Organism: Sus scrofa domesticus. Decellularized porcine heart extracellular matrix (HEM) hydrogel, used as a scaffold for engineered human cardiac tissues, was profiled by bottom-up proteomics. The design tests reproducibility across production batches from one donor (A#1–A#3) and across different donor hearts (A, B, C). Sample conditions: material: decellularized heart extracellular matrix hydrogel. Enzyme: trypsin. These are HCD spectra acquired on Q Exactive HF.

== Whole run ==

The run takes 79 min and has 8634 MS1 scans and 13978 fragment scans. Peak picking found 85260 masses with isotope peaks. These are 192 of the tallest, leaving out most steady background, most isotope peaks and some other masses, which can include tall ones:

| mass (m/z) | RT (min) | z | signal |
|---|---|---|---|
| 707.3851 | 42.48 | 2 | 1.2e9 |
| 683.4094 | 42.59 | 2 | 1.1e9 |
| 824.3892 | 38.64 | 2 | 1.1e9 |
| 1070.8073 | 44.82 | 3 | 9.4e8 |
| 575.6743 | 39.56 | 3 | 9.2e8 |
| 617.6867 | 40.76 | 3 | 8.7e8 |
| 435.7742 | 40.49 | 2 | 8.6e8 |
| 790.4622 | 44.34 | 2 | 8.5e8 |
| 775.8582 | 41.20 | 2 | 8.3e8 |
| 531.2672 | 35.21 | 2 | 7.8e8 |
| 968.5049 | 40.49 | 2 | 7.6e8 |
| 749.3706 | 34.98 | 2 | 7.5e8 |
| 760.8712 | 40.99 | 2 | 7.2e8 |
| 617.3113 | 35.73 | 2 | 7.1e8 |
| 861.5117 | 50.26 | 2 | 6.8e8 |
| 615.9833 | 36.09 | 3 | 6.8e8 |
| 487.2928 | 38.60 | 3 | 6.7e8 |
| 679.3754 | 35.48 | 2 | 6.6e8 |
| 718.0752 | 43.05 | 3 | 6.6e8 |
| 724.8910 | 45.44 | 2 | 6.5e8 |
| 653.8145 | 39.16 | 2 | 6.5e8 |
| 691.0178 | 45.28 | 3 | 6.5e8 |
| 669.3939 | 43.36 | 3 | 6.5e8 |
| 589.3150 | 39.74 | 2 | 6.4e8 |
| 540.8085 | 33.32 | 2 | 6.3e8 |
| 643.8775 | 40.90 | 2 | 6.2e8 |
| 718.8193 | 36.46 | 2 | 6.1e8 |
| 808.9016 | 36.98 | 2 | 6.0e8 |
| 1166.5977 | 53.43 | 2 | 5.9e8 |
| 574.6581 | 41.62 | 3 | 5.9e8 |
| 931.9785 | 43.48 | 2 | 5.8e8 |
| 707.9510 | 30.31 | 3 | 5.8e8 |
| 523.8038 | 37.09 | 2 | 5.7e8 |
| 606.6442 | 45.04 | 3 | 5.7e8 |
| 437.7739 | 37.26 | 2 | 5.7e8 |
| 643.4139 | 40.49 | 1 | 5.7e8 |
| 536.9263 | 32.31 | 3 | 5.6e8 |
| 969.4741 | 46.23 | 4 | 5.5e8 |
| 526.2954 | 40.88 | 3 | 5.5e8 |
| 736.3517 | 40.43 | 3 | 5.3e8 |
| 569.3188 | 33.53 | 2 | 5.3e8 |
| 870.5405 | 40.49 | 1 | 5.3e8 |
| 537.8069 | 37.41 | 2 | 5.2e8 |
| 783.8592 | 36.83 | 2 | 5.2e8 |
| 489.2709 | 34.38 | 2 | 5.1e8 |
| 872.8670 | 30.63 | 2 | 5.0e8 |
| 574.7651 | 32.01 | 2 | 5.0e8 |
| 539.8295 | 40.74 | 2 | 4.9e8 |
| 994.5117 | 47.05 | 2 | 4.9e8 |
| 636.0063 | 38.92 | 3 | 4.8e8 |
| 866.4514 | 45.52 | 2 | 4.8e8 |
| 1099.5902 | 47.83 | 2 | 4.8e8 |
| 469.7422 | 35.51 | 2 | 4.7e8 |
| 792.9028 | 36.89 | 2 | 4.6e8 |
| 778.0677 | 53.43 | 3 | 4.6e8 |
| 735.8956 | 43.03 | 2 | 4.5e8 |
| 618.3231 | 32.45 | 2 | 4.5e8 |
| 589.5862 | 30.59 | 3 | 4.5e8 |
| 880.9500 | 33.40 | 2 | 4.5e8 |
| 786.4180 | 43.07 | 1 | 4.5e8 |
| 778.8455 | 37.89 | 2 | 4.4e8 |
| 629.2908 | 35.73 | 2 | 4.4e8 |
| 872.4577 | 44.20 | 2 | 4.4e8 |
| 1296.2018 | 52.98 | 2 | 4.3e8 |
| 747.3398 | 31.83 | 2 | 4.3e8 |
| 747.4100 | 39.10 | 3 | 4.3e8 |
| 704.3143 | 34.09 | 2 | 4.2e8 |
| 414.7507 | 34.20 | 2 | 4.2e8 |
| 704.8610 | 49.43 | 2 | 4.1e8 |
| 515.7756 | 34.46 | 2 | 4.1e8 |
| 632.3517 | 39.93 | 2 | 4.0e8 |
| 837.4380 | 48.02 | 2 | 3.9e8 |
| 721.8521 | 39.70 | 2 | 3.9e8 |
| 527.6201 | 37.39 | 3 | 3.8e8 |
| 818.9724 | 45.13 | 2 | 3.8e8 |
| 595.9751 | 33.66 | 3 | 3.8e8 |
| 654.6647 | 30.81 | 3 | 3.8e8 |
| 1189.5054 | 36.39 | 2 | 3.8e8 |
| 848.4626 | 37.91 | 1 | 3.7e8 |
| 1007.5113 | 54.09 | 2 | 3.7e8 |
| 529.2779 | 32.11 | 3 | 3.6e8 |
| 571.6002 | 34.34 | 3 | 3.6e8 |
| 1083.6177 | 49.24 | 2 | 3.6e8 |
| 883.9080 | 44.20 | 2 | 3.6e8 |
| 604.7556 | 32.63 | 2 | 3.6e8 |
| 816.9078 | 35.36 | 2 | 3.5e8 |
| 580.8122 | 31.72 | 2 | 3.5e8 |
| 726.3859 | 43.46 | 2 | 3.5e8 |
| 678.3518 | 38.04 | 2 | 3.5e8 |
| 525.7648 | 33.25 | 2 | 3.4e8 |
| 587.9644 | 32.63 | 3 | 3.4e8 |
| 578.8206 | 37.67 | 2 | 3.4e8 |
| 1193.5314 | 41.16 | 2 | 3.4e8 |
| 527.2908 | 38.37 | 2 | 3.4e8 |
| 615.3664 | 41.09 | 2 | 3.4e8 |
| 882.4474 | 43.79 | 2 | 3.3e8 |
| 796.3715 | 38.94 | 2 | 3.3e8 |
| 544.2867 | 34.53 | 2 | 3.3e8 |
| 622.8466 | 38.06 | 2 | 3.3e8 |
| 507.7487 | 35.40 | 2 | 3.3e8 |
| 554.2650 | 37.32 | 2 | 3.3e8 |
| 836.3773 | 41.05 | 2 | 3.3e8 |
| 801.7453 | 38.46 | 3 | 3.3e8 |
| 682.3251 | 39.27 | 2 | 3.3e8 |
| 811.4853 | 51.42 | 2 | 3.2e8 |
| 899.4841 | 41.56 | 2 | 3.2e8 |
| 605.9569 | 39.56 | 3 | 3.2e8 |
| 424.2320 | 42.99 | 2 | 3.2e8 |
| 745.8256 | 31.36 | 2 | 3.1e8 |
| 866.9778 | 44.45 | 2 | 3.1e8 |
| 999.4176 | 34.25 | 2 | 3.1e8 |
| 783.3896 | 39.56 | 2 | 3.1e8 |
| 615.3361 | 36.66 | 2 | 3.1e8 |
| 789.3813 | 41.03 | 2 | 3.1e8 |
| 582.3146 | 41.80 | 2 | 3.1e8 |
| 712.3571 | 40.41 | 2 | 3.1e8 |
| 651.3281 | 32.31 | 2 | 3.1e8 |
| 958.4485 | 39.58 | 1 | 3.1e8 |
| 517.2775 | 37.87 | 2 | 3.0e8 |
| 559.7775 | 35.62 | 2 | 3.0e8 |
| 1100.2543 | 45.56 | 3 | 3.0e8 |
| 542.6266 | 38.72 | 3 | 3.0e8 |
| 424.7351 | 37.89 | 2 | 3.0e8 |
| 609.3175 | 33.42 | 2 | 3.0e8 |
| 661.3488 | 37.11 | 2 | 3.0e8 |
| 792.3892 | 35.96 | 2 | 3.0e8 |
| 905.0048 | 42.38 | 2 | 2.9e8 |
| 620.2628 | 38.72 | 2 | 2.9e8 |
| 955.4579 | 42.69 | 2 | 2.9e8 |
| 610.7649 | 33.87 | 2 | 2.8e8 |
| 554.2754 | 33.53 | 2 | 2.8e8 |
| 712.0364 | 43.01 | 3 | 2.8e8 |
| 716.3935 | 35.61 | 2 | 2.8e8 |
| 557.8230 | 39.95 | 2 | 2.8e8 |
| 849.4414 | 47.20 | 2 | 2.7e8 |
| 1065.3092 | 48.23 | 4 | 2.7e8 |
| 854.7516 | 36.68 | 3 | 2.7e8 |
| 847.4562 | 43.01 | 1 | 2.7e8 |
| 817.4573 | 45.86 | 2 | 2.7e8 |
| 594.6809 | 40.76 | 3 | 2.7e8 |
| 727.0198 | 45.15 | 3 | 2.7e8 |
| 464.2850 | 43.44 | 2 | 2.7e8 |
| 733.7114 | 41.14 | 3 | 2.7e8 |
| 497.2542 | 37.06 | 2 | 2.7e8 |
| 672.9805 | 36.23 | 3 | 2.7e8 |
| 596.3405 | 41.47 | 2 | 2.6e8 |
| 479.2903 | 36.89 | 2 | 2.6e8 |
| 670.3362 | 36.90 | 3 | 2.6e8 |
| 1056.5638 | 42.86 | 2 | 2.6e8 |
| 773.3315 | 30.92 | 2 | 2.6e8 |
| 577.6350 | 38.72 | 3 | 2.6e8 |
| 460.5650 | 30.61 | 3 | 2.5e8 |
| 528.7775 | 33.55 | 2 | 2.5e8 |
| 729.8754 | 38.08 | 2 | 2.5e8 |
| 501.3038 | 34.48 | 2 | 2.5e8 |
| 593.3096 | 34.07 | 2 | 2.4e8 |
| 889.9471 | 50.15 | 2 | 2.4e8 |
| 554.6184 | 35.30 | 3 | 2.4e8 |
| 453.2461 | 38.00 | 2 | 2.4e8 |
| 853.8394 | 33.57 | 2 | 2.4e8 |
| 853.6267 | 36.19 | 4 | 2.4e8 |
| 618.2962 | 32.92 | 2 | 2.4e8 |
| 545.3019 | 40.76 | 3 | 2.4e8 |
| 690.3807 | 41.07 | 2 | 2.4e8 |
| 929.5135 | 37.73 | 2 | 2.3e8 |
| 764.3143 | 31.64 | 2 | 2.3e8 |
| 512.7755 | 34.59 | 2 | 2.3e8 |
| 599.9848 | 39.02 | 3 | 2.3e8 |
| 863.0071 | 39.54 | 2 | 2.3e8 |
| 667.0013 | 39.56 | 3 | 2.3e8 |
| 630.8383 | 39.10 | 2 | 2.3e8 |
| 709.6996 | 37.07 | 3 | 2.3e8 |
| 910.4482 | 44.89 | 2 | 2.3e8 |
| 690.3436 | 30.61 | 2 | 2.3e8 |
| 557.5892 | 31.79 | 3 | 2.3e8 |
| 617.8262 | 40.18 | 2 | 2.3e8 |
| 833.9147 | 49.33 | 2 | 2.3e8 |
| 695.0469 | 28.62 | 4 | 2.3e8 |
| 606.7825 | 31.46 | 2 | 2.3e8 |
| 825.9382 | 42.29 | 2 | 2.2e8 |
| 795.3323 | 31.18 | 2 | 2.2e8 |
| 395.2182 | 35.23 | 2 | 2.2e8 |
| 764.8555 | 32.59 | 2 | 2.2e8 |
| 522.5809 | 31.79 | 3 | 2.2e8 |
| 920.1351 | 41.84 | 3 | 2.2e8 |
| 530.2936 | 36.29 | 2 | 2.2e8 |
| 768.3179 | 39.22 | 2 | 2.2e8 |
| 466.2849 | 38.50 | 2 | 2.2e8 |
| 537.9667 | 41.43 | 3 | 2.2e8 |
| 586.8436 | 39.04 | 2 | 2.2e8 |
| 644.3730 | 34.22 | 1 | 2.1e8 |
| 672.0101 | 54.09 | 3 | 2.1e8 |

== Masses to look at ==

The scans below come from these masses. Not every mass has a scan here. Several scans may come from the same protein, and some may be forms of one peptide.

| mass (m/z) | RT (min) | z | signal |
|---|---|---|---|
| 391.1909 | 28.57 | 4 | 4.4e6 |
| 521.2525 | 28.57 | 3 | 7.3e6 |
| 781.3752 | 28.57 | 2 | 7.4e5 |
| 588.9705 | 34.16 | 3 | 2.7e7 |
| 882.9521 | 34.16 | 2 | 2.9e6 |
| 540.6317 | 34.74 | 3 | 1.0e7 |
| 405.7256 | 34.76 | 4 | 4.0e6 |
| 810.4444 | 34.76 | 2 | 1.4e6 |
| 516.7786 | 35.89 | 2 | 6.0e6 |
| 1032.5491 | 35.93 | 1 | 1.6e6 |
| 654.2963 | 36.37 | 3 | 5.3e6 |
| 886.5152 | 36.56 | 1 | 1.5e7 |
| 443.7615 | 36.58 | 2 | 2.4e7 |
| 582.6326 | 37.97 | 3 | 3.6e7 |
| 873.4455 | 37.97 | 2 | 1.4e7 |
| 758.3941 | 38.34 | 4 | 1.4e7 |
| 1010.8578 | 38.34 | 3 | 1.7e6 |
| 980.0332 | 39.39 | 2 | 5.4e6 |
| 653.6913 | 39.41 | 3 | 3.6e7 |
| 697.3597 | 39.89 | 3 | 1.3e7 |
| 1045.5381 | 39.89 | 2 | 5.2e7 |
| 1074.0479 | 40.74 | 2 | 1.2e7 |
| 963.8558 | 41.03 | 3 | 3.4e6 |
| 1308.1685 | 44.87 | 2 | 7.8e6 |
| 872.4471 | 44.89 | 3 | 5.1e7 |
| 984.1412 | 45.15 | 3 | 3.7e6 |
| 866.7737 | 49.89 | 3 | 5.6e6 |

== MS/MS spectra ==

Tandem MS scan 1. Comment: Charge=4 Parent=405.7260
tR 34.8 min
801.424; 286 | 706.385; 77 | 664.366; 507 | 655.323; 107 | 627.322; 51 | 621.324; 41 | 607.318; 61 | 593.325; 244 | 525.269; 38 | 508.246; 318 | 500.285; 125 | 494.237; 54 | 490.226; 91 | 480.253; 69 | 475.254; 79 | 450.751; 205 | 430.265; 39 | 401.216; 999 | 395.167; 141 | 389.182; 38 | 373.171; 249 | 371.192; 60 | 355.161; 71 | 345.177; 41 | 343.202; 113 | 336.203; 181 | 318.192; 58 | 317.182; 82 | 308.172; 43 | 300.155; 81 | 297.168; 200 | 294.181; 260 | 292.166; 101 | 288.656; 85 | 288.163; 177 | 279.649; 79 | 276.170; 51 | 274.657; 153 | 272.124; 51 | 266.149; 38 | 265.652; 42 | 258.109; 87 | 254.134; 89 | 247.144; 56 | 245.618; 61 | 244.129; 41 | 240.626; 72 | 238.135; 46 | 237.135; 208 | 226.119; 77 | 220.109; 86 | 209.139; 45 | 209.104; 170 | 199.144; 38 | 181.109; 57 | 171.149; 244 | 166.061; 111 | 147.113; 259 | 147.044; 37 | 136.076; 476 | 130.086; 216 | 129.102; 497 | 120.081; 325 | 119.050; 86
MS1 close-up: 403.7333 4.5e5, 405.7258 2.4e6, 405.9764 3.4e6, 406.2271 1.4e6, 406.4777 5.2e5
Assigned peaks:
- y1+ +K, 147.113
- y2+ +F, 294.181
- y5+ +GEL, 593.325
- y5++, 297.168
- y6+ +A, 664.366
- y7+ +H, 801.424
- y7++, 401.216
- y8++ +V, 450.751
- y9++ +V, 500.285
- b2+ +YK, 292.166
- b4+ +DT, 508.246
- b5+ +I, 621.324
- b11++, 607.318
- y1-H2O+, 129.102
- y1-NH3+, 130.086
- y2-H2O+, 276.170
- y5-H2O++, 288.163
- y5-NH3++, 288.656
- b3-H2O+, 389.182
- b4-H2O+, 490.226
- b4-H2O++, 245.618
- int. VV-CO, 171.149
- int. HA-CO, 181.109
- int. VV, 199.144
- int. HA, 209.104
- int. VH-CO, 209.139
- int. VH, 237.135
- int. KD, 244.129
- int. AGE, 258.109
- int. GEL, 300.155
- int. VHA, 308.172
- int. VVH, 336.203
- int. KDT, 345.177
- int. AGEL, 371.192
- int. HAGE, 395.167
- imm F, 120.081
- imm Y, 136.076
Likeliest peptide: YKDTIVVHAGELFK (0.99)
Source protein: Titin (A0A8D0P1X1)

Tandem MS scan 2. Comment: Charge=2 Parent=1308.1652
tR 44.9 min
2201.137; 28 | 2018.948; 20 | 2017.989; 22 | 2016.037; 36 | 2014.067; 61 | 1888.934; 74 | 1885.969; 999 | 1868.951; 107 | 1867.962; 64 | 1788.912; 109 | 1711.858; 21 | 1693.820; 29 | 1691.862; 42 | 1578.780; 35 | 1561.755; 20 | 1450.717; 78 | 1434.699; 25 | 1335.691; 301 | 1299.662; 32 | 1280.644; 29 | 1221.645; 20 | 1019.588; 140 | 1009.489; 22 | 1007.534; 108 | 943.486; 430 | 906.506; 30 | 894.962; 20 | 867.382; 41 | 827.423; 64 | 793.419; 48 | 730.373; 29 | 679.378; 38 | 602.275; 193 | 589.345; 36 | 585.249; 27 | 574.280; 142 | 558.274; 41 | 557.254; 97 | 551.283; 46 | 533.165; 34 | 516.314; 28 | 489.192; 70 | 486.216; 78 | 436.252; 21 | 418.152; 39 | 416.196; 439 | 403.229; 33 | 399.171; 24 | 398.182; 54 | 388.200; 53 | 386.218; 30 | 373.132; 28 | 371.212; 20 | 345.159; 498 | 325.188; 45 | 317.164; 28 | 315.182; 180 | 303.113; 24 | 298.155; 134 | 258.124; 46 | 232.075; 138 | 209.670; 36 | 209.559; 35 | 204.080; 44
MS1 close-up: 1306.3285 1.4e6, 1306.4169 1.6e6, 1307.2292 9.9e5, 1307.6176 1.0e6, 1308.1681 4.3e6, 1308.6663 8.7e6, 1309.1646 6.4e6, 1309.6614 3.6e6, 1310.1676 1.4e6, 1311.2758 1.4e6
Assigned peaks:
- y3+ +VER, 403.229
- y4+ +I, 516.314
- y5+ +Y, 679.378
- y6+ +N, 793.419
- y7+ +I, 906.506
- y8+ +I, 1019.588
- y10+ +SD, 1221.645
- y12+ +GG, 1335.691
- y13+ +D, 1450.717
- y14+ +Q, 1578.780
- y15+ +L, 1691.862
- y16+ +P, 1788.912
- y16++, 894.962
- y17+ +P, 1885.969
- y17++, 943.486
- y18+ +K, 2014.067
- y18++, 1007.534
- b2+ +C(cam)A, 232.075
- b3+ +L, 345.159
- b4+ +A, 416.196
- b5+ +W, 602.275
- b6+ +K, 730.373
- b7+ +P, 827.423
- b11+, 1280.644
- y14-NH3+, 1561.755
- y17-H2O+, 1867.962
- y17-NH3+, 1868.951
- b4-H2O+, 398.182
- a2+, 204.080
- a3+, 317.164
- a4+, 388.200
- a5+, 574.280
- precursor-NH3++, 1299.662
- int. AW, 258.124
- int. WK, 315.182
- int. AWK, 386.218
- int. PPLQ, 436.252
- int. PPLQD, 551.283
Likeliest peptide: C(cam)ALAWKPPLQDGGSDIINYIVER (0.99)
Source protein: Titin (A0A8D0P1X1)

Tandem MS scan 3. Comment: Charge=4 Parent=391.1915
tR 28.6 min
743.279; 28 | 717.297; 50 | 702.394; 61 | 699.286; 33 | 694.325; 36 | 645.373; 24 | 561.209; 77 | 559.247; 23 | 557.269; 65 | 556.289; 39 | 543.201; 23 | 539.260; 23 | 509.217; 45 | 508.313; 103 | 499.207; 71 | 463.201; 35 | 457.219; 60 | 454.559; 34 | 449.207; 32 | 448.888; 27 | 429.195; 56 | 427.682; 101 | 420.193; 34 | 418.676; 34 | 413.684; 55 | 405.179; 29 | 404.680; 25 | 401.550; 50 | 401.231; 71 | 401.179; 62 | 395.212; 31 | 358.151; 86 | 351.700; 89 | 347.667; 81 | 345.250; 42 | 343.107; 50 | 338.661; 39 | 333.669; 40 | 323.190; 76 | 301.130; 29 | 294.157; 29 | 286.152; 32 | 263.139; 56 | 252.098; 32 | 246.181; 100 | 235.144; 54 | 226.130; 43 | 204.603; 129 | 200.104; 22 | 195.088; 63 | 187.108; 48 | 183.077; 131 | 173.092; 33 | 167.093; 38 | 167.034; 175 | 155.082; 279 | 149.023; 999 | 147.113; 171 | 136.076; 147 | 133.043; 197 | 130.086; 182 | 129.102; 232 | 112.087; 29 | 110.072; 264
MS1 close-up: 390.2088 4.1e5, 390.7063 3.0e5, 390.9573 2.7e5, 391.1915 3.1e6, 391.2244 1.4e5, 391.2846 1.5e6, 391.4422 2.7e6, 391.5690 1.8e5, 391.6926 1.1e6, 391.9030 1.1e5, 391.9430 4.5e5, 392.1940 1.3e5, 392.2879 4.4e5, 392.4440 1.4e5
Assigned peaks:
- y1+ +K, 147.113
- y2+ +V, 246.181
- y3+ +V, 345.250
- y4+ +Y, 508.313
- y5+ +H, 645.373
- y5++, 323.190
- y6+ +G, 702.394
- y6++, 351.700
- y7++ +V, 401.231
- y11+++, 454.559
- y1-H2O+, 129.102
- y1-NH3+, 130.086
- b2-H2O+, 183.077
- b3-H2O+, 343.107
- b4-H2O+, 499.207
- b6-H2O+, 743.279
- a2+, 173.092
- int. VGH, 294.157
- int. GHY, 358.151
- int. RED, 401.179
- int. VGHY, 457.219
- int. C(cam)RED, 561.209
- imm H, 110.072
- imm R-NH3, 112.087
- imm C(cam), 133.043
- imm Y, 136.076
Likeliest peptide: EAC(cam)REDVGHYVVK (0.99)
Source protein: Titin (A0A8D0P1X1)

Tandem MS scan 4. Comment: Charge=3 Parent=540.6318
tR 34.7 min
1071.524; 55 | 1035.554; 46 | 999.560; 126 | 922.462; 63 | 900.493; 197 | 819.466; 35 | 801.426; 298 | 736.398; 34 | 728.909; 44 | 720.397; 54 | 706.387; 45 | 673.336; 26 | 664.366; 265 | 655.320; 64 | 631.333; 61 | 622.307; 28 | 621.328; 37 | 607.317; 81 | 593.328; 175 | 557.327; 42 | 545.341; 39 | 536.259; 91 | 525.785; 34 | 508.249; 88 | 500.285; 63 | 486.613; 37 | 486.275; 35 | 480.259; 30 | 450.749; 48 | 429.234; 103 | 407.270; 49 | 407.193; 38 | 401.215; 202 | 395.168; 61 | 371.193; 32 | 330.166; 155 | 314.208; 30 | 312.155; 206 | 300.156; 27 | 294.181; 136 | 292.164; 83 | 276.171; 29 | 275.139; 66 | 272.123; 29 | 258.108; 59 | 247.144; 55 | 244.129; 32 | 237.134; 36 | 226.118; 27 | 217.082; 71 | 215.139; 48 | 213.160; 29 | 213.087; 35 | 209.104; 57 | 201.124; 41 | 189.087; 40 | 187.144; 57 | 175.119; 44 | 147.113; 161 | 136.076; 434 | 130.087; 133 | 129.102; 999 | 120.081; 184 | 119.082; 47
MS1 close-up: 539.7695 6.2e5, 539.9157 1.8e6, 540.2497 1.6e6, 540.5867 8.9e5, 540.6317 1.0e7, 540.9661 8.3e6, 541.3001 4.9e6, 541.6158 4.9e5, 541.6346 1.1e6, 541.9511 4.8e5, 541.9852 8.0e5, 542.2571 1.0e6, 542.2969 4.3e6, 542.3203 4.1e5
Same neutral mass as scan 1, in a different charge state and at about the same time. Recurring here: scan 1's y1+, y2+, y5+, y6+, y7+, y7++, y8++ and y9++.
Assigned peaks:
- y1+ +K, 147.113
- y2+ +F, 294.181
- y3+ +L, 407.270
- y5+ +GE, 593.328
- y6+ +A, 664.366
- y7+ +H, 801.426
- y7++, 401.215
- y8+ +V, 900.493
- y8++, 450.749
- y9+ +V, 999.560
- y9++, 500.285
- y13++, 728.909
- y13+++, 486.275
- b2+ +YK, 292.164
- b3+ +D, 407.193
- b4+ +T, 508.249
- b5+ +I, 621.328
- b6+ +V, 720.397
- b7+ +V, 819.466
- b11++, 607.317
- y1-H2O+, 129.102
- y1-NH3+, 130.087
- y2-H2O+, 276.171
- b2-NH3+, 275.139
- int. TI-CO, 187.144
- int. DT-CO, 189.087
- int. HA, 209.104
- int. IV, 213.160
- int. TI, 215.139
- int. DT, 217.082
- int. VH, 237.134
- int. KD, 244.129
- int. AGE, 258.108
- int. GEL, 300.156
- int. DTI-H2O, 312.155
- int. TIV, 314.208
- int. DTI, 330.166
- int. AGEL, 371.193
- int. HAGE, 395.168
- int. DTIV, 429.234
- imm F, 120.081
- imm Y, 136.076
- y13+++ isotope, 486.613
Likeliest peptide: YKDTIVVHAGELFK (0.99)
Source protein: Titin (A0A8D0P1X1)

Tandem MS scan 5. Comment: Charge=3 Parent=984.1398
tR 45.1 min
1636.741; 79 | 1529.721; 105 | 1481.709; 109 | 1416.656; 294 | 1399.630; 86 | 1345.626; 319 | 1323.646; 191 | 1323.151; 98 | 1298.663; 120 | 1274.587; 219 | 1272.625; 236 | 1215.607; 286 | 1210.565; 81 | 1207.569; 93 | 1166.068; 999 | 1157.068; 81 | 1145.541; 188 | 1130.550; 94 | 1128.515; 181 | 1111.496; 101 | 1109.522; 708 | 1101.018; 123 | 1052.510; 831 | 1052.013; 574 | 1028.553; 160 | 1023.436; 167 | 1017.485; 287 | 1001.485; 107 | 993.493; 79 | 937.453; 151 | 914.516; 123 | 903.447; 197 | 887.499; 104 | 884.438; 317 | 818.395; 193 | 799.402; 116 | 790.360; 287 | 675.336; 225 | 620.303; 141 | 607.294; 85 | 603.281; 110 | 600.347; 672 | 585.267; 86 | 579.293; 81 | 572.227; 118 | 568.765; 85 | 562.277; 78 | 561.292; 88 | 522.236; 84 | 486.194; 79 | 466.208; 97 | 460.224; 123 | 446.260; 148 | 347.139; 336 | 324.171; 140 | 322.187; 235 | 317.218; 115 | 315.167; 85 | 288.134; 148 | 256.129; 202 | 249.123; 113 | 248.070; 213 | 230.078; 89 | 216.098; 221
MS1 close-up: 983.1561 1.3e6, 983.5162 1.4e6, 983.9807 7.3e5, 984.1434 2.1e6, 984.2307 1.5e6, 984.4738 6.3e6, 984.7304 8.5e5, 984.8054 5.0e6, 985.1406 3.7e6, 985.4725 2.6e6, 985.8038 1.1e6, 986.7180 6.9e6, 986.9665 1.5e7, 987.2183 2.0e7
Assigned peaks:
- y2+ +FR, 322.187
- y6+, 884.438
- y8+ +ED, 1128.515
- y13++, 799.402
- y15++ +FE, 937.453
- y16++ +Q, 1001.485
- y17++ +T, 1052.013
- y18++ +D, 1109.522
- y19++ +I, 1166.068
- y20++ +V, 1215.607
- y21++ +N, 1272.625
- y22++ +T, 1323.151
- b6+, 620.303
- y8-NH3+, 1111.496
- y9-NH3+, 1210.565
- y10-NH3+, 1323.646
- y12-NH3+, 1481.709
- y18-NH3++, 1101.018
- y19-H2O++, 1157.068
- b3-H2O+, 288.134
- b6-NH3+, 603.281
- b11-NH3+, 1207.569
- int. TN, 216.098
- int. DN, 230.078
- int. FT, 249.123
- int. TNV, 315.167
- y17++ isotope, 1052.510
Likeliest peptide: ASFTNVIDTQFEVTGLVEDNRYEFR (0.90)
Source protein: Titin (A0A8D0P1X1)

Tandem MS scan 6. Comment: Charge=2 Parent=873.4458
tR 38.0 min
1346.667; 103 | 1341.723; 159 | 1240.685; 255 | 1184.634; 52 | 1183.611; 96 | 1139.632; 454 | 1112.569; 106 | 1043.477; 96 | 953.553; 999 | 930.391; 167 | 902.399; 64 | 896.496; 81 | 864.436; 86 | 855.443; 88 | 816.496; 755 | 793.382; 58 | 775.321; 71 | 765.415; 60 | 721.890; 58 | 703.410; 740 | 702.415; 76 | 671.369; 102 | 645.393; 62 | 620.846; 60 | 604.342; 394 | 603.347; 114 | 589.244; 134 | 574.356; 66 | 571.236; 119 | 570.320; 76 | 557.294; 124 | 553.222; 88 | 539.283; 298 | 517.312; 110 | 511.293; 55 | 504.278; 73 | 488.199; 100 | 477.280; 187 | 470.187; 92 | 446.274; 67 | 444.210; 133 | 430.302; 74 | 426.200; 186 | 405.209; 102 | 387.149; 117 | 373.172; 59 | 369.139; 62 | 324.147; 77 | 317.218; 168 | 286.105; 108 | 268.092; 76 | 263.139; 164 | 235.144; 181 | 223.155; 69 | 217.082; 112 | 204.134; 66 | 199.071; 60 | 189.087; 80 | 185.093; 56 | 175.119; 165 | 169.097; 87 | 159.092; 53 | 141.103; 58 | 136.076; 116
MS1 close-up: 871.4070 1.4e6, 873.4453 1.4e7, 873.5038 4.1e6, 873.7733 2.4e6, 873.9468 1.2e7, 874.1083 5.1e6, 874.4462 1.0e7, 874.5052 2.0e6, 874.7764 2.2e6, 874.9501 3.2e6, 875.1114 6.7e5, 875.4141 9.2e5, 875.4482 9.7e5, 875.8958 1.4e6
Assigned peaks:
- y1+ +R, 175.119
- y4+ +TVA, 446.274
- y5+ +A, 517.312
- y6+ +S, 604.342
- y7+ +V, 703.410
- y8+ +I, 816.496
- y9+ +H, 953.553
- y9++, 477.280
- y10+ +W, 1139.632
- y10++, 570.320
- y11+ +T, 1240.685
- y11++, 620.846
- y12+ +T, 1341.723
- y12++, 671.369
- y13++ +T, 721.890
- y14++ +S, 765.415
- b2+ +DT, 217.082
- b8+, 930.391
- b9+ +I, 1043.477
- b2-H2O+, 199.071
- b3-H2O+, 286.105
- b4-H2O+, 387.149
- b5-H2O+, 488.199
- b6-H2O+, 589.244
- b7-H2O+, 775.321
- a2+, 189.087
- a8+, 902.399
- precursor-H2O++, 864.436
- int. WH, 324.147
- imm W, 159.092
Likeliest peptide: DTSTTTWHIVSATVAR (0.99)
Source protein: Titin (A0A8D0P1X1)

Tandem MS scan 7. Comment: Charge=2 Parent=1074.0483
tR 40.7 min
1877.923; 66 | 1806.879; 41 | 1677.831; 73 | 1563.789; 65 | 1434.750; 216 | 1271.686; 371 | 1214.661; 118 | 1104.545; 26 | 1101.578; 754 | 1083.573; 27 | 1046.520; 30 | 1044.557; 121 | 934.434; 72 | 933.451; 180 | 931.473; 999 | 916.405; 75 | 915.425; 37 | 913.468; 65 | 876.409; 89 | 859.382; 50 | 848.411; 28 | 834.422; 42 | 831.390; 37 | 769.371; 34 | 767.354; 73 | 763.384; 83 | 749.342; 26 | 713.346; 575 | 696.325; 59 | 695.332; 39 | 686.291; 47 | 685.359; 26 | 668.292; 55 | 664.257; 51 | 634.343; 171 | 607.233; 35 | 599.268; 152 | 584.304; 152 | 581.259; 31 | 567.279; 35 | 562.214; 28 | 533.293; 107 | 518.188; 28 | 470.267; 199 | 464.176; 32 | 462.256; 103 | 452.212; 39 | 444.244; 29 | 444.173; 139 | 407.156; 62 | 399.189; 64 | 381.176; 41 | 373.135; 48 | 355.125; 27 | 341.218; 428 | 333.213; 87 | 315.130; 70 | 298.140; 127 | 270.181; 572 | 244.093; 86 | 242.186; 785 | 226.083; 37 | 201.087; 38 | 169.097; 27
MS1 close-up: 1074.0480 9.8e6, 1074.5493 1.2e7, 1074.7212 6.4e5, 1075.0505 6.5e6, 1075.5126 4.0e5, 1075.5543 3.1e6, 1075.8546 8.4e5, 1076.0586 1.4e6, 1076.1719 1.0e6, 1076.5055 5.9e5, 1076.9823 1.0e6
Assigned peaks:
- y3+ +SVK, 333.213
- y4+ +E, 462.256
- y5+ +A, 533.293
- y6+ +T, 634.343
- y7+ +E, 763.384
- y8+ +A, 834.422
- y9+ +P, 931.473
- y10+ +L, 1044.557
- y11+ +G, 1101.578
- y12+ +I, 1214.661
- y13+ +G, 1271.686
- y14+ +Y, 1434.750
- y15+ +E, 1563.789
- y16+ +N, 1677.831
- y17+ +E, 1806.879
- y18+ +A, 1877.923
- b2+ +(cam)-VL, 270.181
- b3+ +A, 341.218
- b5+ +EN, 584.304
- b6+ +E, 713.346
- b7+ +Y, 876.409
- b9+ +GI, 1046.520
- y4-H2O+, 444.244
- y9-H2O+, 913.468
- y11-H2O+, 1083.573
- b5-NH3+, 567.279
- b6-H2O+, 695.332
- b6-NH3+, 696.325
- b7-NH3+, 859.382
- b8-H2O+, 915.425
- b8-NH3+, 916.405
- a2+, 242.186
- a7+, 848.411
- int. PA, 169.097
- int. AE, 201.087
- int. EN-H2O, 226.083
- int. EN, 244.093
- int. PAE, 298.140
- int. AEN, 315.130
- int. ENE-H2O, 355.125
- int. ENE, 373.135
- int. PAET, 399.189
- int. NEY, 407.156
- int. AENE, 444.173
- int. NEYG, 464.176
- int. PAETAE, 599.268
Likeliest peptide: (cam)-VLAENEYGIGLPAETAESVK (0.55); alternatively something unlisted (0.45)
Source protein: Titin (A0A8D0P1X1), if the peptide is right

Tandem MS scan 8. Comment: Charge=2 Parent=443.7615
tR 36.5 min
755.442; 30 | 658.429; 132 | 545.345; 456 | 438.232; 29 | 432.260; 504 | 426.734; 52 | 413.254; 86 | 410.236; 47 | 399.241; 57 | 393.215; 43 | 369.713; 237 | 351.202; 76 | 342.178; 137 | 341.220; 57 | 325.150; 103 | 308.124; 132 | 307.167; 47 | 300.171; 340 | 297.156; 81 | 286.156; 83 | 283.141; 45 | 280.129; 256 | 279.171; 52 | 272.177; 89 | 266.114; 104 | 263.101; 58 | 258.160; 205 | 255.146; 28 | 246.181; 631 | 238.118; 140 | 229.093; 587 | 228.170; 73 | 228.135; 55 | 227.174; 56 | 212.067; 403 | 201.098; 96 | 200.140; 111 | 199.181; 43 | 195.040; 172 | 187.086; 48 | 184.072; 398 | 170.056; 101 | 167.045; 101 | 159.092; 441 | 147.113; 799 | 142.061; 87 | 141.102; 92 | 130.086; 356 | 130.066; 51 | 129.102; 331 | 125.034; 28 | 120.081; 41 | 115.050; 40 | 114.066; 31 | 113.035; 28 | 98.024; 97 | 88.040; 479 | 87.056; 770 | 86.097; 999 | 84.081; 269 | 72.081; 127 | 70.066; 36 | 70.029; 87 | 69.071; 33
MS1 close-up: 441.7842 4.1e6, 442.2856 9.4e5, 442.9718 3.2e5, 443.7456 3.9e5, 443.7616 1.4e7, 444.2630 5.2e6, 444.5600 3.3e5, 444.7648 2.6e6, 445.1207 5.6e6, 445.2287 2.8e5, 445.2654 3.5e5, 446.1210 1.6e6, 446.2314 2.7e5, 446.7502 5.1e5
Assigned peaks:
- y1+ +K, 147.113
- y2+ +V, 246.181
- y3+ +W, 432.260
- y4+ +L, 545.345
- y5+ +I, 658.429
- b2+ +NN, 229.093
- b3+ +I, 342.178
- y1-H2O+, 129.102
- y1-NH3+, 130.086
- y2-H2O+, 228.170
- y6-NH3+, 755.442
- b2-NH3+, 212.067
- b3-NH3+, 325.150
- b4-NH3+, 438.232
- a1+, 87.056
- a2+, 201.098
- int. IL-CO, 199.181
- int. NI-CO, 200.140
- int. IL, 227.174
- int. NI, 228.135
- int. WV-CO, 258.160
- int. LW-CO, 272.177
- int. WV, 286.156
- int. LW, 300.171
- int. NIL, 341.220
- int. LWV, 399.241
- int. ILW, 413.254
- imm V, 72.081
- imm K-NH3, 84.081
- imm L/I, 86.097
- imm W, 159.092
Likeliest peptide: NNILWVK (0.99)
Source protein: Titin (A0A8D0P1X1)

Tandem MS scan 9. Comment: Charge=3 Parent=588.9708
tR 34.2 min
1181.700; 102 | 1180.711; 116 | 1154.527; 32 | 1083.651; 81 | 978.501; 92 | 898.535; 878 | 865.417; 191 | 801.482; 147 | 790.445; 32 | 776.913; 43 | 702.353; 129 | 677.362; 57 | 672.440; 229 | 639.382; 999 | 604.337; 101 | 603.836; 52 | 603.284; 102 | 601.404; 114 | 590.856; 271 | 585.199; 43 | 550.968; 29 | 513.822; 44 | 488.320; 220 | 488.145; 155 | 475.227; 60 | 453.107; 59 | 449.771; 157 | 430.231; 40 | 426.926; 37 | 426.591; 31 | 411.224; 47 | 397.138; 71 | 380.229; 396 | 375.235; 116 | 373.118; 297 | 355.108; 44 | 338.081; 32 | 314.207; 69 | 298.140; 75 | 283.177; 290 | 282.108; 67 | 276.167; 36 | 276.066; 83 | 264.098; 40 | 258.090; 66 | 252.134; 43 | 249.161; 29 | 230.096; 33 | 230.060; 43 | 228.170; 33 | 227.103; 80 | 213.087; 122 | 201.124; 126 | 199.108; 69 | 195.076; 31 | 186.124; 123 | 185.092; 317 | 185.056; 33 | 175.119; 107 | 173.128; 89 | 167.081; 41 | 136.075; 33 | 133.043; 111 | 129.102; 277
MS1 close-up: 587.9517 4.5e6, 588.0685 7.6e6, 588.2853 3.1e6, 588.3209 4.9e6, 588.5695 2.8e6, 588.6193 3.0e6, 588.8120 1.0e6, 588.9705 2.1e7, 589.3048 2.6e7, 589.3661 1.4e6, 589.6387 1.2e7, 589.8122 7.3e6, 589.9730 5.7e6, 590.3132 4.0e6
Assigned peaks:
- y1+ +R, 175.119
- y2+ +T, 276.167
- y3+ +V, 375.235
- y4+ +I, 488.320
- y5+ +I, 601.404
- y6+ +A, 672.440
- y7+ +E, 801.482
- y8+ +P, 898.535
- y8++, 449.771
- y9++ +K, 513.822
- y10+ +G, 1083.651
- y11+ +P, 1180.711
- y11++, 590.856
- y12++ +P, 639.382
- y14++ +C(cam)D, 776.913
- b2+ +DP, 213.087
- b3+ +C(cam), 373.118
- b4+ +D, 488.145
- b5+ +P, 585.199
- b2-H2O+, 195.076
- b3-H2O+, 355.108
- a2+, 185.092
- int. VT-CO, 173.128
- int. GK, 186.124
- int. PE-CO, 199.108
- int. VT, 201.124
- int. PE, 227.103
- int. PC(cam)-CO, 230.096
- int. PPG, 252.134
- int. PC(cam), 258.090
- int. C(cam)D, 276.066
- int. PGK, 283.177
- int. PEA, 298.140
- int. IVT, 314.207
- int. PPGK, 380.229
- int. PEAI, 411.224
- imm C(cam), 133.043
Likeliest peptide: DPC(cam)DPPGKPEAIIVTR (0.99)
Source protein: Titin (A0A8D0P1X1)

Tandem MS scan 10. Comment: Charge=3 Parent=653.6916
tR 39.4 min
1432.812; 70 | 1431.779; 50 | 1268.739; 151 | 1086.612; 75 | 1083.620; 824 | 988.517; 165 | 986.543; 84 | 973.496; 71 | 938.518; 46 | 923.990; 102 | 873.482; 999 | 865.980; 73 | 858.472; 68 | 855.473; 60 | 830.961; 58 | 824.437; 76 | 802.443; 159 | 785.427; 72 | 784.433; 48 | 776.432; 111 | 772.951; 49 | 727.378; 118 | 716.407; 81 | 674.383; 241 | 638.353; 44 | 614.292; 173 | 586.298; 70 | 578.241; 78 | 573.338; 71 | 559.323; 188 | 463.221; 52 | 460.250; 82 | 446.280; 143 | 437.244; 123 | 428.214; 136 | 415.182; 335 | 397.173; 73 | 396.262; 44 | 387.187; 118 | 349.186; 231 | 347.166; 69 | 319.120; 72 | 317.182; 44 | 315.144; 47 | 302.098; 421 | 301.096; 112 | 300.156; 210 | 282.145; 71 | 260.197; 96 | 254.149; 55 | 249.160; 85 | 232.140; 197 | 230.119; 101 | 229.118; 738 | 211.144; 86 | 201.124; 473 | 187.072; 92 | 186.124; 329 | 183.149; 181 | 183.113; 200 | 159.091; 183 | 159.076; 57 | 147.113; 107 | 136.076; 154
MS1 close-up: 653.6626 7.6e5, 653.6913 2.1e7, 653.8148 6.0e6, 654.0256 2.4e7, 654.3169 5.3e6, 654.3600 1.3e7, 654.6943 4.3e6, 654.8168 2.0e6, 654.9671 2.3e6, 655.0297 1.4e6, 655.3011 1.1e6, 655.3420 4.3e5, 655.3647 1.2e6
Assigned peaks:
- y1+ +K, 147.113
- y2+ +I, 260.197
- y3+ +W, 446.280
- y6+ +TTQ, 776.432
- y7+ +P, 873.482
- y7++, 437.244
- y9+ +PI, 1083.620
- y11+ +GK, 1268.739
- y12++ +Y, 716.407
- y13++ +I, 772.951
- y15++ +AD, 865.980
- b2+ +ID, 229.118
- b3+ +A, 300.156
- b4+ +D, 415.182
- b9+, 973.496
- y7-H2O+, 855.473
- b3-H2O+, 282.145
- b4-H2O+, 397.173
- a2+, 201.124
- a4+, 387.187
- int. PI-CO, 183.149
- int. GK, 186.124
- int. DA, 187.072
- int. PI, 211.144
- int. DAD, 302.098
- int. QW, 315.144
- int. YGK, 349.186
- int. GKPI, 396.262
- int. PTTQ, 428.214
- int. ADIY, 463.221
- int. PTTQW, 614.292
- int. PIPTTQ, 638.353
- int. PTTQWI, 727.378
- imm Y, 136.076
- imm W, 159.091
Likeliest peptide: IDADIYGKPIPTTQWIK (0.99)
Source protein: Titin (A0A8D0P1X1)
Another precursor seems to contribute: GTC(cam)WQTIIDGR (2+, m/z 653.81): b2+ 159.076, y2+ 232.140, y3+ 347.166, y4+ 460.250, y5+ 573.338, y6+ 674.383, y7+ 802.443, y8+ 988.517

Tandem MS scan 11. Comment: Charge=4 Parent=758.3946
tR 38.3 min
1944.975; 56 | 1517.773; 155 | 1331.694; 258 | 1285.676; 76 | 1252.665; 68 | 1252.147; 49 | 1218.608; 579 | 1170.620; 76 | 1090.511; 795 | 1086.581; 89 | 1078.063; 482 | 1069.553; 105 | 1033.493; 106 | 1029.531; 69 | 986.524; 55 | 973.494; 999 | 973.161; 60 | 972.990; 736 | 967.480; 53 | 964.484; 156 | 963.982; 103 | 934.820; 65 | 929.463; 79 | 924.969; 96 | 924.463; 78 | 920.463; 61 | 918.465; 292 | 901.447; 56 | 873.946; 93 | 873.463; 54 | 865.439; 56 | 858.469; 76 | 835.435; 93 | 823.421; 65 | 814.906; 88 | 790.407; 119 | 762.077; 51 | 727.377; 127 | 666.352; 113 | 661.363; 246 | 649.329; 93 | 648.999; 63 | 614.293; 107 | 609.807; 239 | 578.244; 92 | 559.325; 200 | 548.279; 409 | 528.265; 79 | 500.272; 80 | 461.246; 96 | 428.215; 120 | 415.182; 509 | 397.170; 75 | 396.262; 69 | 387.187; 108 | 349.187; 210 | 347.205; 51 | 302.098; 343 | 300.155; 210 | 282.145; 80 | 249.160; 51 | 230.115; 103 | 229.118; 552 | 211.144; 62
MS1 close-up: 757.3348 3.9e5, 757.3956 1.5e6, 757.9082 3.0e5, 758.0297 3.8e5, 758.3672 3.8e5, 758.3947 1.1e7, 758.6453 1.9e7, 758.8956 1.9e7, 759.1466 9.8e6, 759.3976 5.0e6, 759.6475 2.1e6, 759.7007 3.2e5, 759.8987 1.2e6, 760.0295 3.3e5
Relative to scan 10, this peptide measures about 1071.50 Da heavier. The peaks in common include that scan's b2+, b3+, b4+ and b9+. Shifted by that mass, divided by the ion's charge: that scan's y1+ to 1218.608 (y11+ here), y2+ to 1331.694 (y12+ here), y3+ to 1517.773 (y13+ here), y7+ to 1944.975 (y17+ here), y7++ to 972.990 (y17++ here).
Assigned peaks:
- y3+ +TAR, 347.205
- y4+ +N, 461.246
- y5+ +S, 548.279
- y6+ +L, 661.363
- y7+ +E, 790.407
- y8+ +Q, 918.465
- y9+ +D, 1033.493
- y10+ +G, 1090.511
- y11+ +K, 1218.608
- y11++, 609.807
- y12+ +I, 1331.694
- y12++, 666.352
- y13+ +W, 1517.773
- y14++ +Q, 823.421
- y15++ +T, 873.946
- y16++ +T, 924.463
- y17+ +P, 1944.975
- y17++, 972.990
- y17+++, 648.999
- y18++ +I, 1029.531
- y19++ +P, 1078.063
- y21++ +GK, 1170.620
- y22++ +Y, 1252.147
- y25+++ +ADI, 934.820
- y26+++ +D, 973.161
- b2+ +ID, 229.118
- b3+ +A, 300.155
- b4+ +D, 415.182
- b5+ +I, 528.265
- b9+, 973.494
- b10+ +I, 1086.581
- y8-NH3+, 901.447
- y14-NH3++, 814.906
- y15-NH3++, 865.439
- y17-H2O++, 963.982
- y17-NH3++, 964.484
- b3-H2O+, 282.145
- b4-H2O+, 397.170
- b10-NH3+, 1069.553
- a4+, 387.187
- a5+, 500.272
- int. PI, 211.144
- int. TQ, 230.115
- int. DAD, 302.098
- int. YGK, 349.187
- int. GKPI, 396.262
- int. PTTQ, 428.215
- int. PTTQW, 614.293
- int. PTTQWI, 727.377
- y17+++ isotope, 649.329
- y16++ isotope, 924.969
Likeliest peptide: IDADIYGKPIPTTQWIKGDQELSNTAR (0.99)
Source protein: Titin (A0A8D0P1X1)

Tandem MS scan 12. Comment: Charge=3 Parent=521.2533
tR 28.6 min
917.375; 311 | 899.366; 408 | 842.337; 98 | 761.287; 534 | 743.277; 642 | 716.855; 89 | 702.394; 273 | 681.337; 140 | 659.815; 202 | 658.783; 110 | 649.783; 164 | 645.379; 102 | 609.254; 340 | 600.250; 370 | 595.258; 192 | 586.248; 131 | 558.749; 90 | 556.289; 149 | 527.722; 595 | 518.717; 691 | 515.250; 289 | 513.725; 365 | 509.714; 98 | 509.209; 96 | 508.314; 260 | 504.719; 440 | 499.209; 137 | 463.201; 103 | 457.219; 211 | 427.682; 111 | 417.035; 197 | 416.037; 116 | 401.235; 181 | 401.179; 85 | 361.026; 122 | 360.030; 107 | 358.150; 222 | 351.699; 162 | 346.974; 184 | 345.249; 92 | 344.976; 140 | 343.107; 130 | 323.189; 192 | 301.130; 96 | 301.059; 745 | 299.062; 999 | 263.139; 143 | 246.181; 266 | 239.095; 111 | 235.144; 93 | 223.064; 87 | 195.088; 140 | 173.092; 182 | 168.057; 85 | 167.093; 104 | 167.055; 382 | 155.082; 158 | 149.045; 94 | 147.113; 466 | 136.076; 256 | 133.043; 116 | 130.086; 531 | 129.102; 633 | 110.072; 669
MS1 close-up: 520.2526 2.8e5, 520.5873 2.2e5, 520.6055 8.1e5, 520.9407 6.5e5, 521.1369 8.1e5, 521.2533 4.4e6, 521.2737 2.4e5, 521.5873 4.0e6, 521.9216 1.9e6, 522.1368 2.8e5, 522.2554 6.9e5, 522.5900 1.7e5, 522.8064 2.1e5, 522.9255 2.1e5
Same neutral mass as scan 3, in a different charge state and at about the same time. Shared peaks include scan 3's y2+, y3+, y4+, y5+, y5++, y6+, y6++ and y7++.
Assigned peaks:
- y1+ +K, 147.113
- y2+ +V, 246.181
- y3+ +V, 345.249
- y4+ +Y, 508.314
- y5+ +H, 645.379
- y5++, 323.189
- y6+ +G, 702.394
- y6++, 351.699
- y7++ +V, 401.235
- y11++, 681.337
- y12++ +A, 716.855
- b6+, 761.287
- b8+ +VG, 917.375
- b9++ +H, 527.722
- b10++ +Y, 609.254
- b11++ +V, 658.783
- y1-H2O+, 129.102
- y1-NH3+, 130.086
- b3-H2O+, 343.107
- b4-H2O+, 499.209
- b6-H2O+, 743.277
- b8-H2O+, 899.366
- b9-H2O++, 518.717
- b10-H2O++, 600.250
- b11-H2O++, 649.783
- a2+, 173.092
- precursor-H2O+++, 515.250
- int. GH-CO, 167.093
- int. GH, 195.088
- int. YV-CO, 235.144
- int. YV, 263.139
- int. HY, 301.130
- int. GHY, 358.150
- int. RED, 401.179
- int. VGHY, 457.219
- imm H, 110.072
- imm C(cam), 133.043
- imm Y, 136.076
Likeliest peptide: EAC(cam)REDVGHYVVK (0.99)
Source protein: Titin (A0A8D0P1X1)

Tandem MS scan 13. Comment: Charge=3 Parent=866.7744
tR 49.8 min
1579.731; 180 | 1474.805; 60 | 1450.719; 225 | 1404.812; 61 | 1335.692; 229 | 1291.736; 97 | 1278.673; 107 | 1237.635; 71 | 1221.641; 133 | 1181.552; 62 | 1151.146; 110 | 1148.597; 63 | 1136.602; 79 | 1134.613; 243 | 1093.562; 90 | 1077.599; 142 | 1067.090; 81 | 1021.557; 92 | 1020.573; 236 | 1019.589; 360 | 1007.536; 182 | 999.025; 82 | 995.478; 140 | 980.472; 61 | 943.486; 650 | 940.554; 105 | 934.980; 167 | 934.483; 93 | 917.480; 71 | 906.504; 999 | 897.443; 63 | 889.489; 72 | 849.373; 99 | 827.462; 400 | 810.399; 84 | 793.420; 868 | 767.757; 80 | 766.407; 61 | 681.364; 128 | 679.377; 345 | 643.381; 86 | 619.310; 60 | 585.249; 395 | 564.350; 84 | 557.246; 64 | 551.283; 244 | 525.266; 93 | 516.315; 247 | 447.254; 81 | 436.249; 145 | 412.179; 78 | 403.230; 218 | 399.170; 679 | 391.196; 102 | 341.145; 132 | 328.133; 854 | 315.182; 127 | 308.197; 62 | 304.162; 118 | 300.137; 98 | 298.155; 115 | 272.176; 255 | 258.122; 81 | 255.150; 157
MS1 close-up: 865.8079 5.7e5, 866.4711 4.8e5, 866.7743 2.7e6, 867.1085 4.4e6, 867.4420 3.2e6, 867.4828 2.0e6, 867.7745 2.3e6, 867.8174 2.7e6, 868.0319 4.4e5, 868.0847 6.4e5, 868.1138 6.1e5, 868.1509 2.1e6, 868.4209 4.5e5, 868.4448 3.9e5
Against scan 2, this peptide measures about 17.01 Da lighter. Recurring here: that scan's y6+, y7+, y8+, y10+, y12+, y13+, y17++ and y18++. Shifted by that mass: that scan's b5+ to 585.249, b7+ to 810.399.
Assigned peaks:
- y2+ +ER, 304.162
- y3+ +V, 403.230
- y4+ +I, 516.315
- y5+ +Y, 679.377
- y6+ +N, 793.420
- y7+ +I, 906.504
- y8+ +I, 1019.589
- y9+ +D, 1134.613
- y10+ +S, 1221.641
- y11+ +G, 1278.673
- y12+ +G, 1335.692
- y13+ +D, 1450.719
- y17++, 943.486
- y18++ +K, 1007.536
- b3+ +C(pyrocam)AL, 328.133
- b4+ +A, 399.170
- b5+ +W, 585.249
- b7+ +KP, 810.399
- b10+ +PLQ, 1148.597
- b15+, 1579.731
- y17-H2O++, 934.483
- y17-NH3++, 934.980
- y18-NH3++, 999.025
- a3+, 300.137
- int. AW, 258.122
- int. PPL, 308.197
- int. WK, 315.182
- int. INY, 391.196
- int. PPLQD, 551.283
Likeliest peptide: C(pyrocam)ALAWKPPLQDGGSDIINYIVER (0.70); alternatively something unlisted (0.30)
Source protein: Titin (A0A8D0P1X1), if the peptide is right

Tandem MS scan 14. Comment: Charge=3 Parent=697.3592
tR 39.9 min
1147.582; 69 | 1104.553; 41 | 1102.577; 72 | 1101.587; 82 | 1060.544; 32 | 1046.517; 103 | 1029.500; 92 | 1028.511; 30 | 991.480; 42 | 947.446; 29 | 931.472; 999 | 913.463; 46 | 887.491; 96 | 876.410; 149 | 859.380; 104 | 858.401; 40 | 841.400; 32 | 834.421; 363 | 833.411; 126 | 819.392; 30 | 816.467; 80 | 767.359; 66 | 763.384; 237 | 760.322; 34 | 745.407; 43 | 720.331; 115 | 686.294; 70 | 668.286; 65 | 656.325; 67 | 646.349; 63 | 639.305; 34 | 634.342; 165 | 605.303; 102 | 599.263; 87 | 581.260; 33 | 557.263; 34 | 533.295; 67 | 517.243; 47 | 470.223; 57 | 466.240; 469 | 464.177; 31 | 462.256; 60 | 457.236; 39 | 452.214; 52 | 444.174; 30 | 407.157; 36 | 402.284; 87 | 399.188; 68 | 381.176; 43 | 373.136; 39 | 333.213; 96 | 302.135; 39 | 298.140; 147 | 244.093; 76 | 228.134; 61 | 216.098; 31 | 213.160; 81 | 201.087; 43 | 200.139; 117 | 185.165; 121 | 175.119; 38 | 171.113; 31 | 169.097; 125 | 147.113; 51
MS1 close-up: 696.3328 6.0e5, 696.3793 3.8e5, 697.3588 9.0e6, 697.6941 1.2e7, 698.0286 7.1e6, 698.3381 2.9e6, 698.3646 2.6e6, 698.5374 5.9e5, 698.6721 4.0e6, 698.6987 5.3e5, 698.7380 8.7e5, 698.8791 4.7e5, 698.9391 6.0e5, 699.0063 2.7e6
Assigned peaks:
- y1+ +K, 147.113
- y3+ +SV, 333.213
- y4+ +E, 462.256
- y5+ +A, 533.295
- y6+ +T, 634.342
- y7+ +E, 763.384
- y8+ +A, 834.421
- y9+ +P, 931.472
- y9++, 466.240
- y11+ +GL, 1101.587
- b2+ +VL, 213.160
- b6+, 656.325
- b7+ +Y, 819.392
- b8+ +G, 876.410
- b10+ +IG, 1046.517
- y9-H2O+, 913.463
- y9-H2O++, 457.236
- b6-NH3+, 639.305
- b8-H2O+, 858.401
- b8-NH3+, 859.380
- b10-H2O+, 1028.511
- a2+, 185.165
- int. PA, 169.097
- int. GI, 171.113
- int. AE, 201.087
- int. EN-CO, 216.098
- int. GIG, 228.134
- int. EN, 244.093
- int. PAE, 298.140
- int. AET, 302.135
- int. ENE, 373.136
- int. PAET, 399.188
- int. NEY, 407.157
- int. AENE, 444.174
- int. NEYG, 464.177
- int. PAETA, 470.223
Likeliest peptide: VLAENEYGIGLPAETAESVK (0.99)
Source protein: Titin (A0A8D0P1X1)
Another precursor seems to contribute: ESQFLKEELVAAVEDVRK (3+, m/z 697.38): y3+ 402.284, y5+ 646.349, y8+ 887.491, b8+ 991.480, b9+ 1104.553

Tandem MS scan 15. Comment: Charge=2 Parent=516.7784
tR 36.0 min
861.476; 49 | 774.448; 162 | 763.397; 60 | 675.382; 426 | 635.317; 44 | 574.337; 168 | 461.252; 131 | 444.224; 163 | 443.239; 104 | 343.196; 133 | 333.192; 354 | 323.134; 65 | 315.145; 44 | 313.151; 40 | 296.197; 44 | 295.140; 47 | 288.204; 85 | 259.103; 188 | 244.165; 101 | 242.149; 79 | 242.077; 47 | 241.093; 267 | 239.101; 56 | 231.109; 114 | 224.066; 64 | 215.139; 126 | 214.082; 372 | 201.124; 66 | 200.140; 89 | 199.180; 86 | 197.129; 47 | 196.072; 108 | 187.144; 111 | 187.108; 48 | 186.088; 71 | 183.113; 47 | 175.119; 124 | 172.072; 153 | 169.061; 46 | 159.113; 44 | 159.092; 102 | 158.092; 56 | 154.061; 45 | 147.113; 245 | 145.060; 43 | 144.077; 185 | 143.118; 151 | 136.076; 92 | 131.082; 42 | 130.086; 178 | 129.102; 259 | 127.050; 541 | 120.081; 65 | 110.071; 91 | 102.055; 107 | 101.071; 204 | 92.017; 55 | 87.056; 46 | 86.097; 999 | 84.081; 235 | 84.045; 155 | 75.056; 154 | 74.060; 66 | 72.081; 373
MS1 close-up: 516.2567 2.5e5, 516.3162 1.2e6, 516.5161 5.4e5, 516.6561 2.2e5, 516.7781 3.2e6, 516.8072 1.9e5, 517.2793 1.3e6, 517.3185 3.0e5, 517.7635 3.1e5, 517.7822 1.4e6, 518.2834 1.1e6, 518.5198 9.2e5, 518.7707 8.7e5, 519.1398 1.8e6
Assigned peaks:
- y1+ +K, 147.113
- y2+ +W, 333.192
- y3+ +Q, 461.252
- y4+ +L, 574.337
- y5+ +T, 675.382
- y6+ +V, 774.448
- y7+ +S, 861.476
- b1+ +(cam)-N, 172.072
- b2+ +S, 259.103
- y1-H2O+, 129.102
- y1-NH3+, 130.086
- y3-H2O+, 443.239
- y3-NH3+, 444.224
- b2-H2O+, 241.093
- b2-NH3+, 242.077
- a1+, 144.077
- a2+, 231.109
- int. SV-CO, 159.113
- int. VT-H2O, 183.113
- int. SV, 187.108
- int. TL-CO, 187.144
- int. TL-H2O, 197.129
- int. VT, 201.124
- int. TL, 215.139
- int. LQ, 242.149
- int. QW, 315.145
- int. TLQ, 343.196
- imm V, 72.081
- imm T, 74.060
- imm Q-NH3, 84.045
- imm K-NH3, 84.081
- imm L/I, 86.097
- imm N, 87.056
- imm Q, 101.071
- imm W, 159.092
Likeliest peptide: (cam)-NSVTLQWK (0.90)
Source protein: Titin (A0A8D0P1X1)

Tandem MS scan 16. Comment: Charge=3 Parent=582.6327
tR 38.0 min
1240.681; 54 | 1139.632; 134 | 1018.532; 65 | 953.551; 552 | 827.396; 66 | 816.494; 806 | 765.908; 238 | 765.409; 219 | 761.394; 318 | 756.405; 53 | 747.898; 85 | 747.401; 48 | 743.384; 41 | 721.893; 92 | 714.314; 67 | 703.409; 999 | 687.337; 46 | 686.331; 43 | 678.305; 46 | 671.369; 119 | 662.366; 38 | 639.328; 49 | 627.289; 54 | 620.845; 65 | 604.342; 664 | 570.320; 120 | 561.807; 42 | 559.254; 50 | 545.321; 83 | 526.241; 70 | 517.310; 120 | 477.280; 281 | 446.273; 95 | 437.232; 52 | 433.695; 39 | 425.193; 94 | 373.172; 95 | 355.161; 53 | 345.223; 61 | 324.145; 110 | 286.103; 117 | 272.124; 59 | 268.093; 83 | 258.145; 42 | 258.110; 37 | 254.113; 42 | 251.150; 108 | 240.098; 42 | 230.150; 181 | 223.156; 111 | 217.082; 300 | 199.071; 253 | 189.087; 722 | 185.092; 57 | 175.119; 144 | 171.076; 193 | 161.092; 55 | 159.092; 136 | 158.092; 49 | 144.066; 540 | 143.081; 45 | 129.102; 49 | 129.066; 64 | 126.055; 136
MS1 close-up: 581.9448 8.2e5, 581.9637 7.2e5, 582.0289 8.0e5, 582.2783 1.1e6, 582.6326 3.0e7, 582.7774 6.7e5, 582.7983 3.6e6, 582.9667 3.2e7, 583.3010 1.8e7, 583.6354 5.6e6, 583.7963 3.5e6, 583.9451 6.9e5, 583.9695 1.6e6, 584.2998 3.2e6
Same neutral mass as scan 6, at another charge and at about the same time. Recurring here: that scan's y9++, y10+, y10++, y11+, y11++, y12++, y13++ and y14++.
Assigned peaks:
- y1+ +R, 175.119
- y3+ +VA, 345.223
- y4+ +T, 446.273
- y5+ +A, 517.310
- y6+ +S, 604.342
- y7+ +V, 703.409
- y8+ +I, 816.494
- y9+ +H, 953.551
- y9++, 477.280
- y10+ +W, 1139.632
- y10++, 570.320
- y11+ +T, 1240.681
- y11++, 620.845
- y12++ +T, 671.369
- y13++ +T, 721.893
- y14++ +S, 765.409
- b2+ +DT, 217.082
- y1-NH3+, 158.092
- y10-NH3++, 561.807
- y12-H2O++, 662.366
- y14-H2O++, 756.405
- b2-H2O+, 199.071
- b3-H2O+, 286.103
- a2+, 189.087
- int. HI-CO, 223.156
- int. HI, 251.150
- int. VSA, 258.145
- int. WH, 324.145
- int. TWH, 425.193
- int. WHI, 437.232
- int. TTWH, 526.241
- imm W, 159.092
- y14++ isotope, 765.908
Likeliest peptide: DTSTTTWHIVSATVAR (0.99)
Source protein: Titin (A0A8D0P1X1)

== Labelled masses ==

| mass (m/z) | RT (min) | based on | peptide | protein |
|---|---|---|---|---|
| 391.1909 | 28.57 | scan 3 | EAC(cam)REDVGHYVVK | Titin (A0A8D0P1X1) |
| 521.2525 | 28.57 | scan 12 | EAC(cam)REDVGHYVVK | Titin (A0A8D0P1X1) |
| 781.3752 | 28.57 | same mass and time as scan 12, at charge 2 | EAC(cam)REDVGHYVVK | Titin (A0A8D0P1X1) |
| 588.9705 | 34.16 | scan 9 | DPC(cam)DPPGKPEAIIVTR | Titin (A0A8D0P1X1) |
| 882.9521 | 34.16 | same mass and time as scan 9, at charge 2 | DPC(cam)DPPGKPEAIIVTR | Titin (A0A8D0P1X1) |
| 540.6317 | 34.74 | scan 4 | YKDTIVVHAGELFK | Titin (A0A8D0P1X1) |
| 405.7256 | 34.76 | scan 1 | YKDTIVVHAGELFK | Titin (A0A8D0P1X1) |
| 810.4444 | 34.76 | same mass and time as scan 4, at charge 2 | YKDTIVVHAGELFK | Titin (A0A8D0P1X1) |
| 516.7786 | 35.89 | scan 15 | (cam)-NSVTLQWK | Titin (A0A8D0P1X1) |
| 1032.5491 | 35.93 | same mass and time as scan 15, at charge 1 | (cam)-NSVTLQWK | Titin (A0A8D0P1X1) |
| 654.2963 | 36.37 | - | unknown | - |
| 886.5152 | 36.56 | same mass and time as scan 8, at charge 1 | NNILWVK | Titin (A0A8D0P1X1) |
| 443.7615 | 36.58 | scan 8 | NNILWVK | Titin (A0A8D0P1X1) |
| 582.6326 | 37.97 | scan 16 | DTSTTTWHIVSATVAR | Titin (A0A8D0P1X1) |
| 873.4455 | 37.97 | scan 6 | DTSTTTWHIVSATVAR | Titin (A0A8D0P1X1) |
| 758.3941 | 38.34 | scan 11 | IDADIYGKPIPTTQWIKGDQELSNTAR | Titin (A0A8D0P1X1) |
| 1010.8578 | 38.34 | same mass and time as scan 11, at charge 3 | IDADIYGKPIPTTQWIKGDQELSNTAR | Titin (A0A8D0P1X1) |
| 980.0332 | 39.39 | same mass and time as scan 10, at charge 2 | IDADIYGKPIPTTQWIK | Titin (A0A8D0P1X1) |
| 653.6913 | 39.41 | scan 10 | IDADIYGKPIPTTQWIK | Titin (A0A8D0P1X1) |
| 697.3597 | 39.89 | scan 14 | VLAENEYGIGLPAETAESVK | Titin (A0A8D0P1X1) |
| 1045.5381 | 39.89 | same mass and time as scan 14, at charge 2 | VLAENEYGIGLPAETAESVK | Titin (A0A8D0P1X1) |
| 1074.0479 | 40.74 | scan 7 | (cam)-VLAENEYGIGLPAETAESVK (uncertain) | Titin (A0A8D0P1X1), if the peptide is right |
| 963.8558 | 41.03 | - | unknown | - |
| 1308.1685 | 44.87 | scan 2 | C(cam)ALAWKPPLQDGGSDIINYIVER | Titin (A0A8D0P1X1) |
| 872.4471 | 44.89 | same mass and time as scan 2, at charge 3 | C(cam)ALAWKPPLQDGGSDIINYIVER | Titin (A0A8D0P1X1) |
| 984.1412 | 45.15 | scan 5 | ASFTNVIDTQFEVTGLVEDNRYEFR | Titin (A0A8D0P1X1) |
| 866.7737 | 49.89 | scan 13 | C(pyrocam)ALAWKPPLQDGGSDIINYIVER (uncertain) | Titin (A0A8D0P1X1), if the peptide is right |

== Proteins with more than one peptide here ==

- Scans 1, 2, 3, 4, 5, 6, 8, 9, 10, 11, 12, 14, 15 and 16: 11 peptides of Titin (A0A8D0P1X1). These scans cover residues 15633-15652, 15817-15829, 15890-15905, 15991-15997, 16045-16068, 16096-16120, 16157-16197 and 16262-16284 of its 27034 residues. Scans 7 and 13 may belong here too.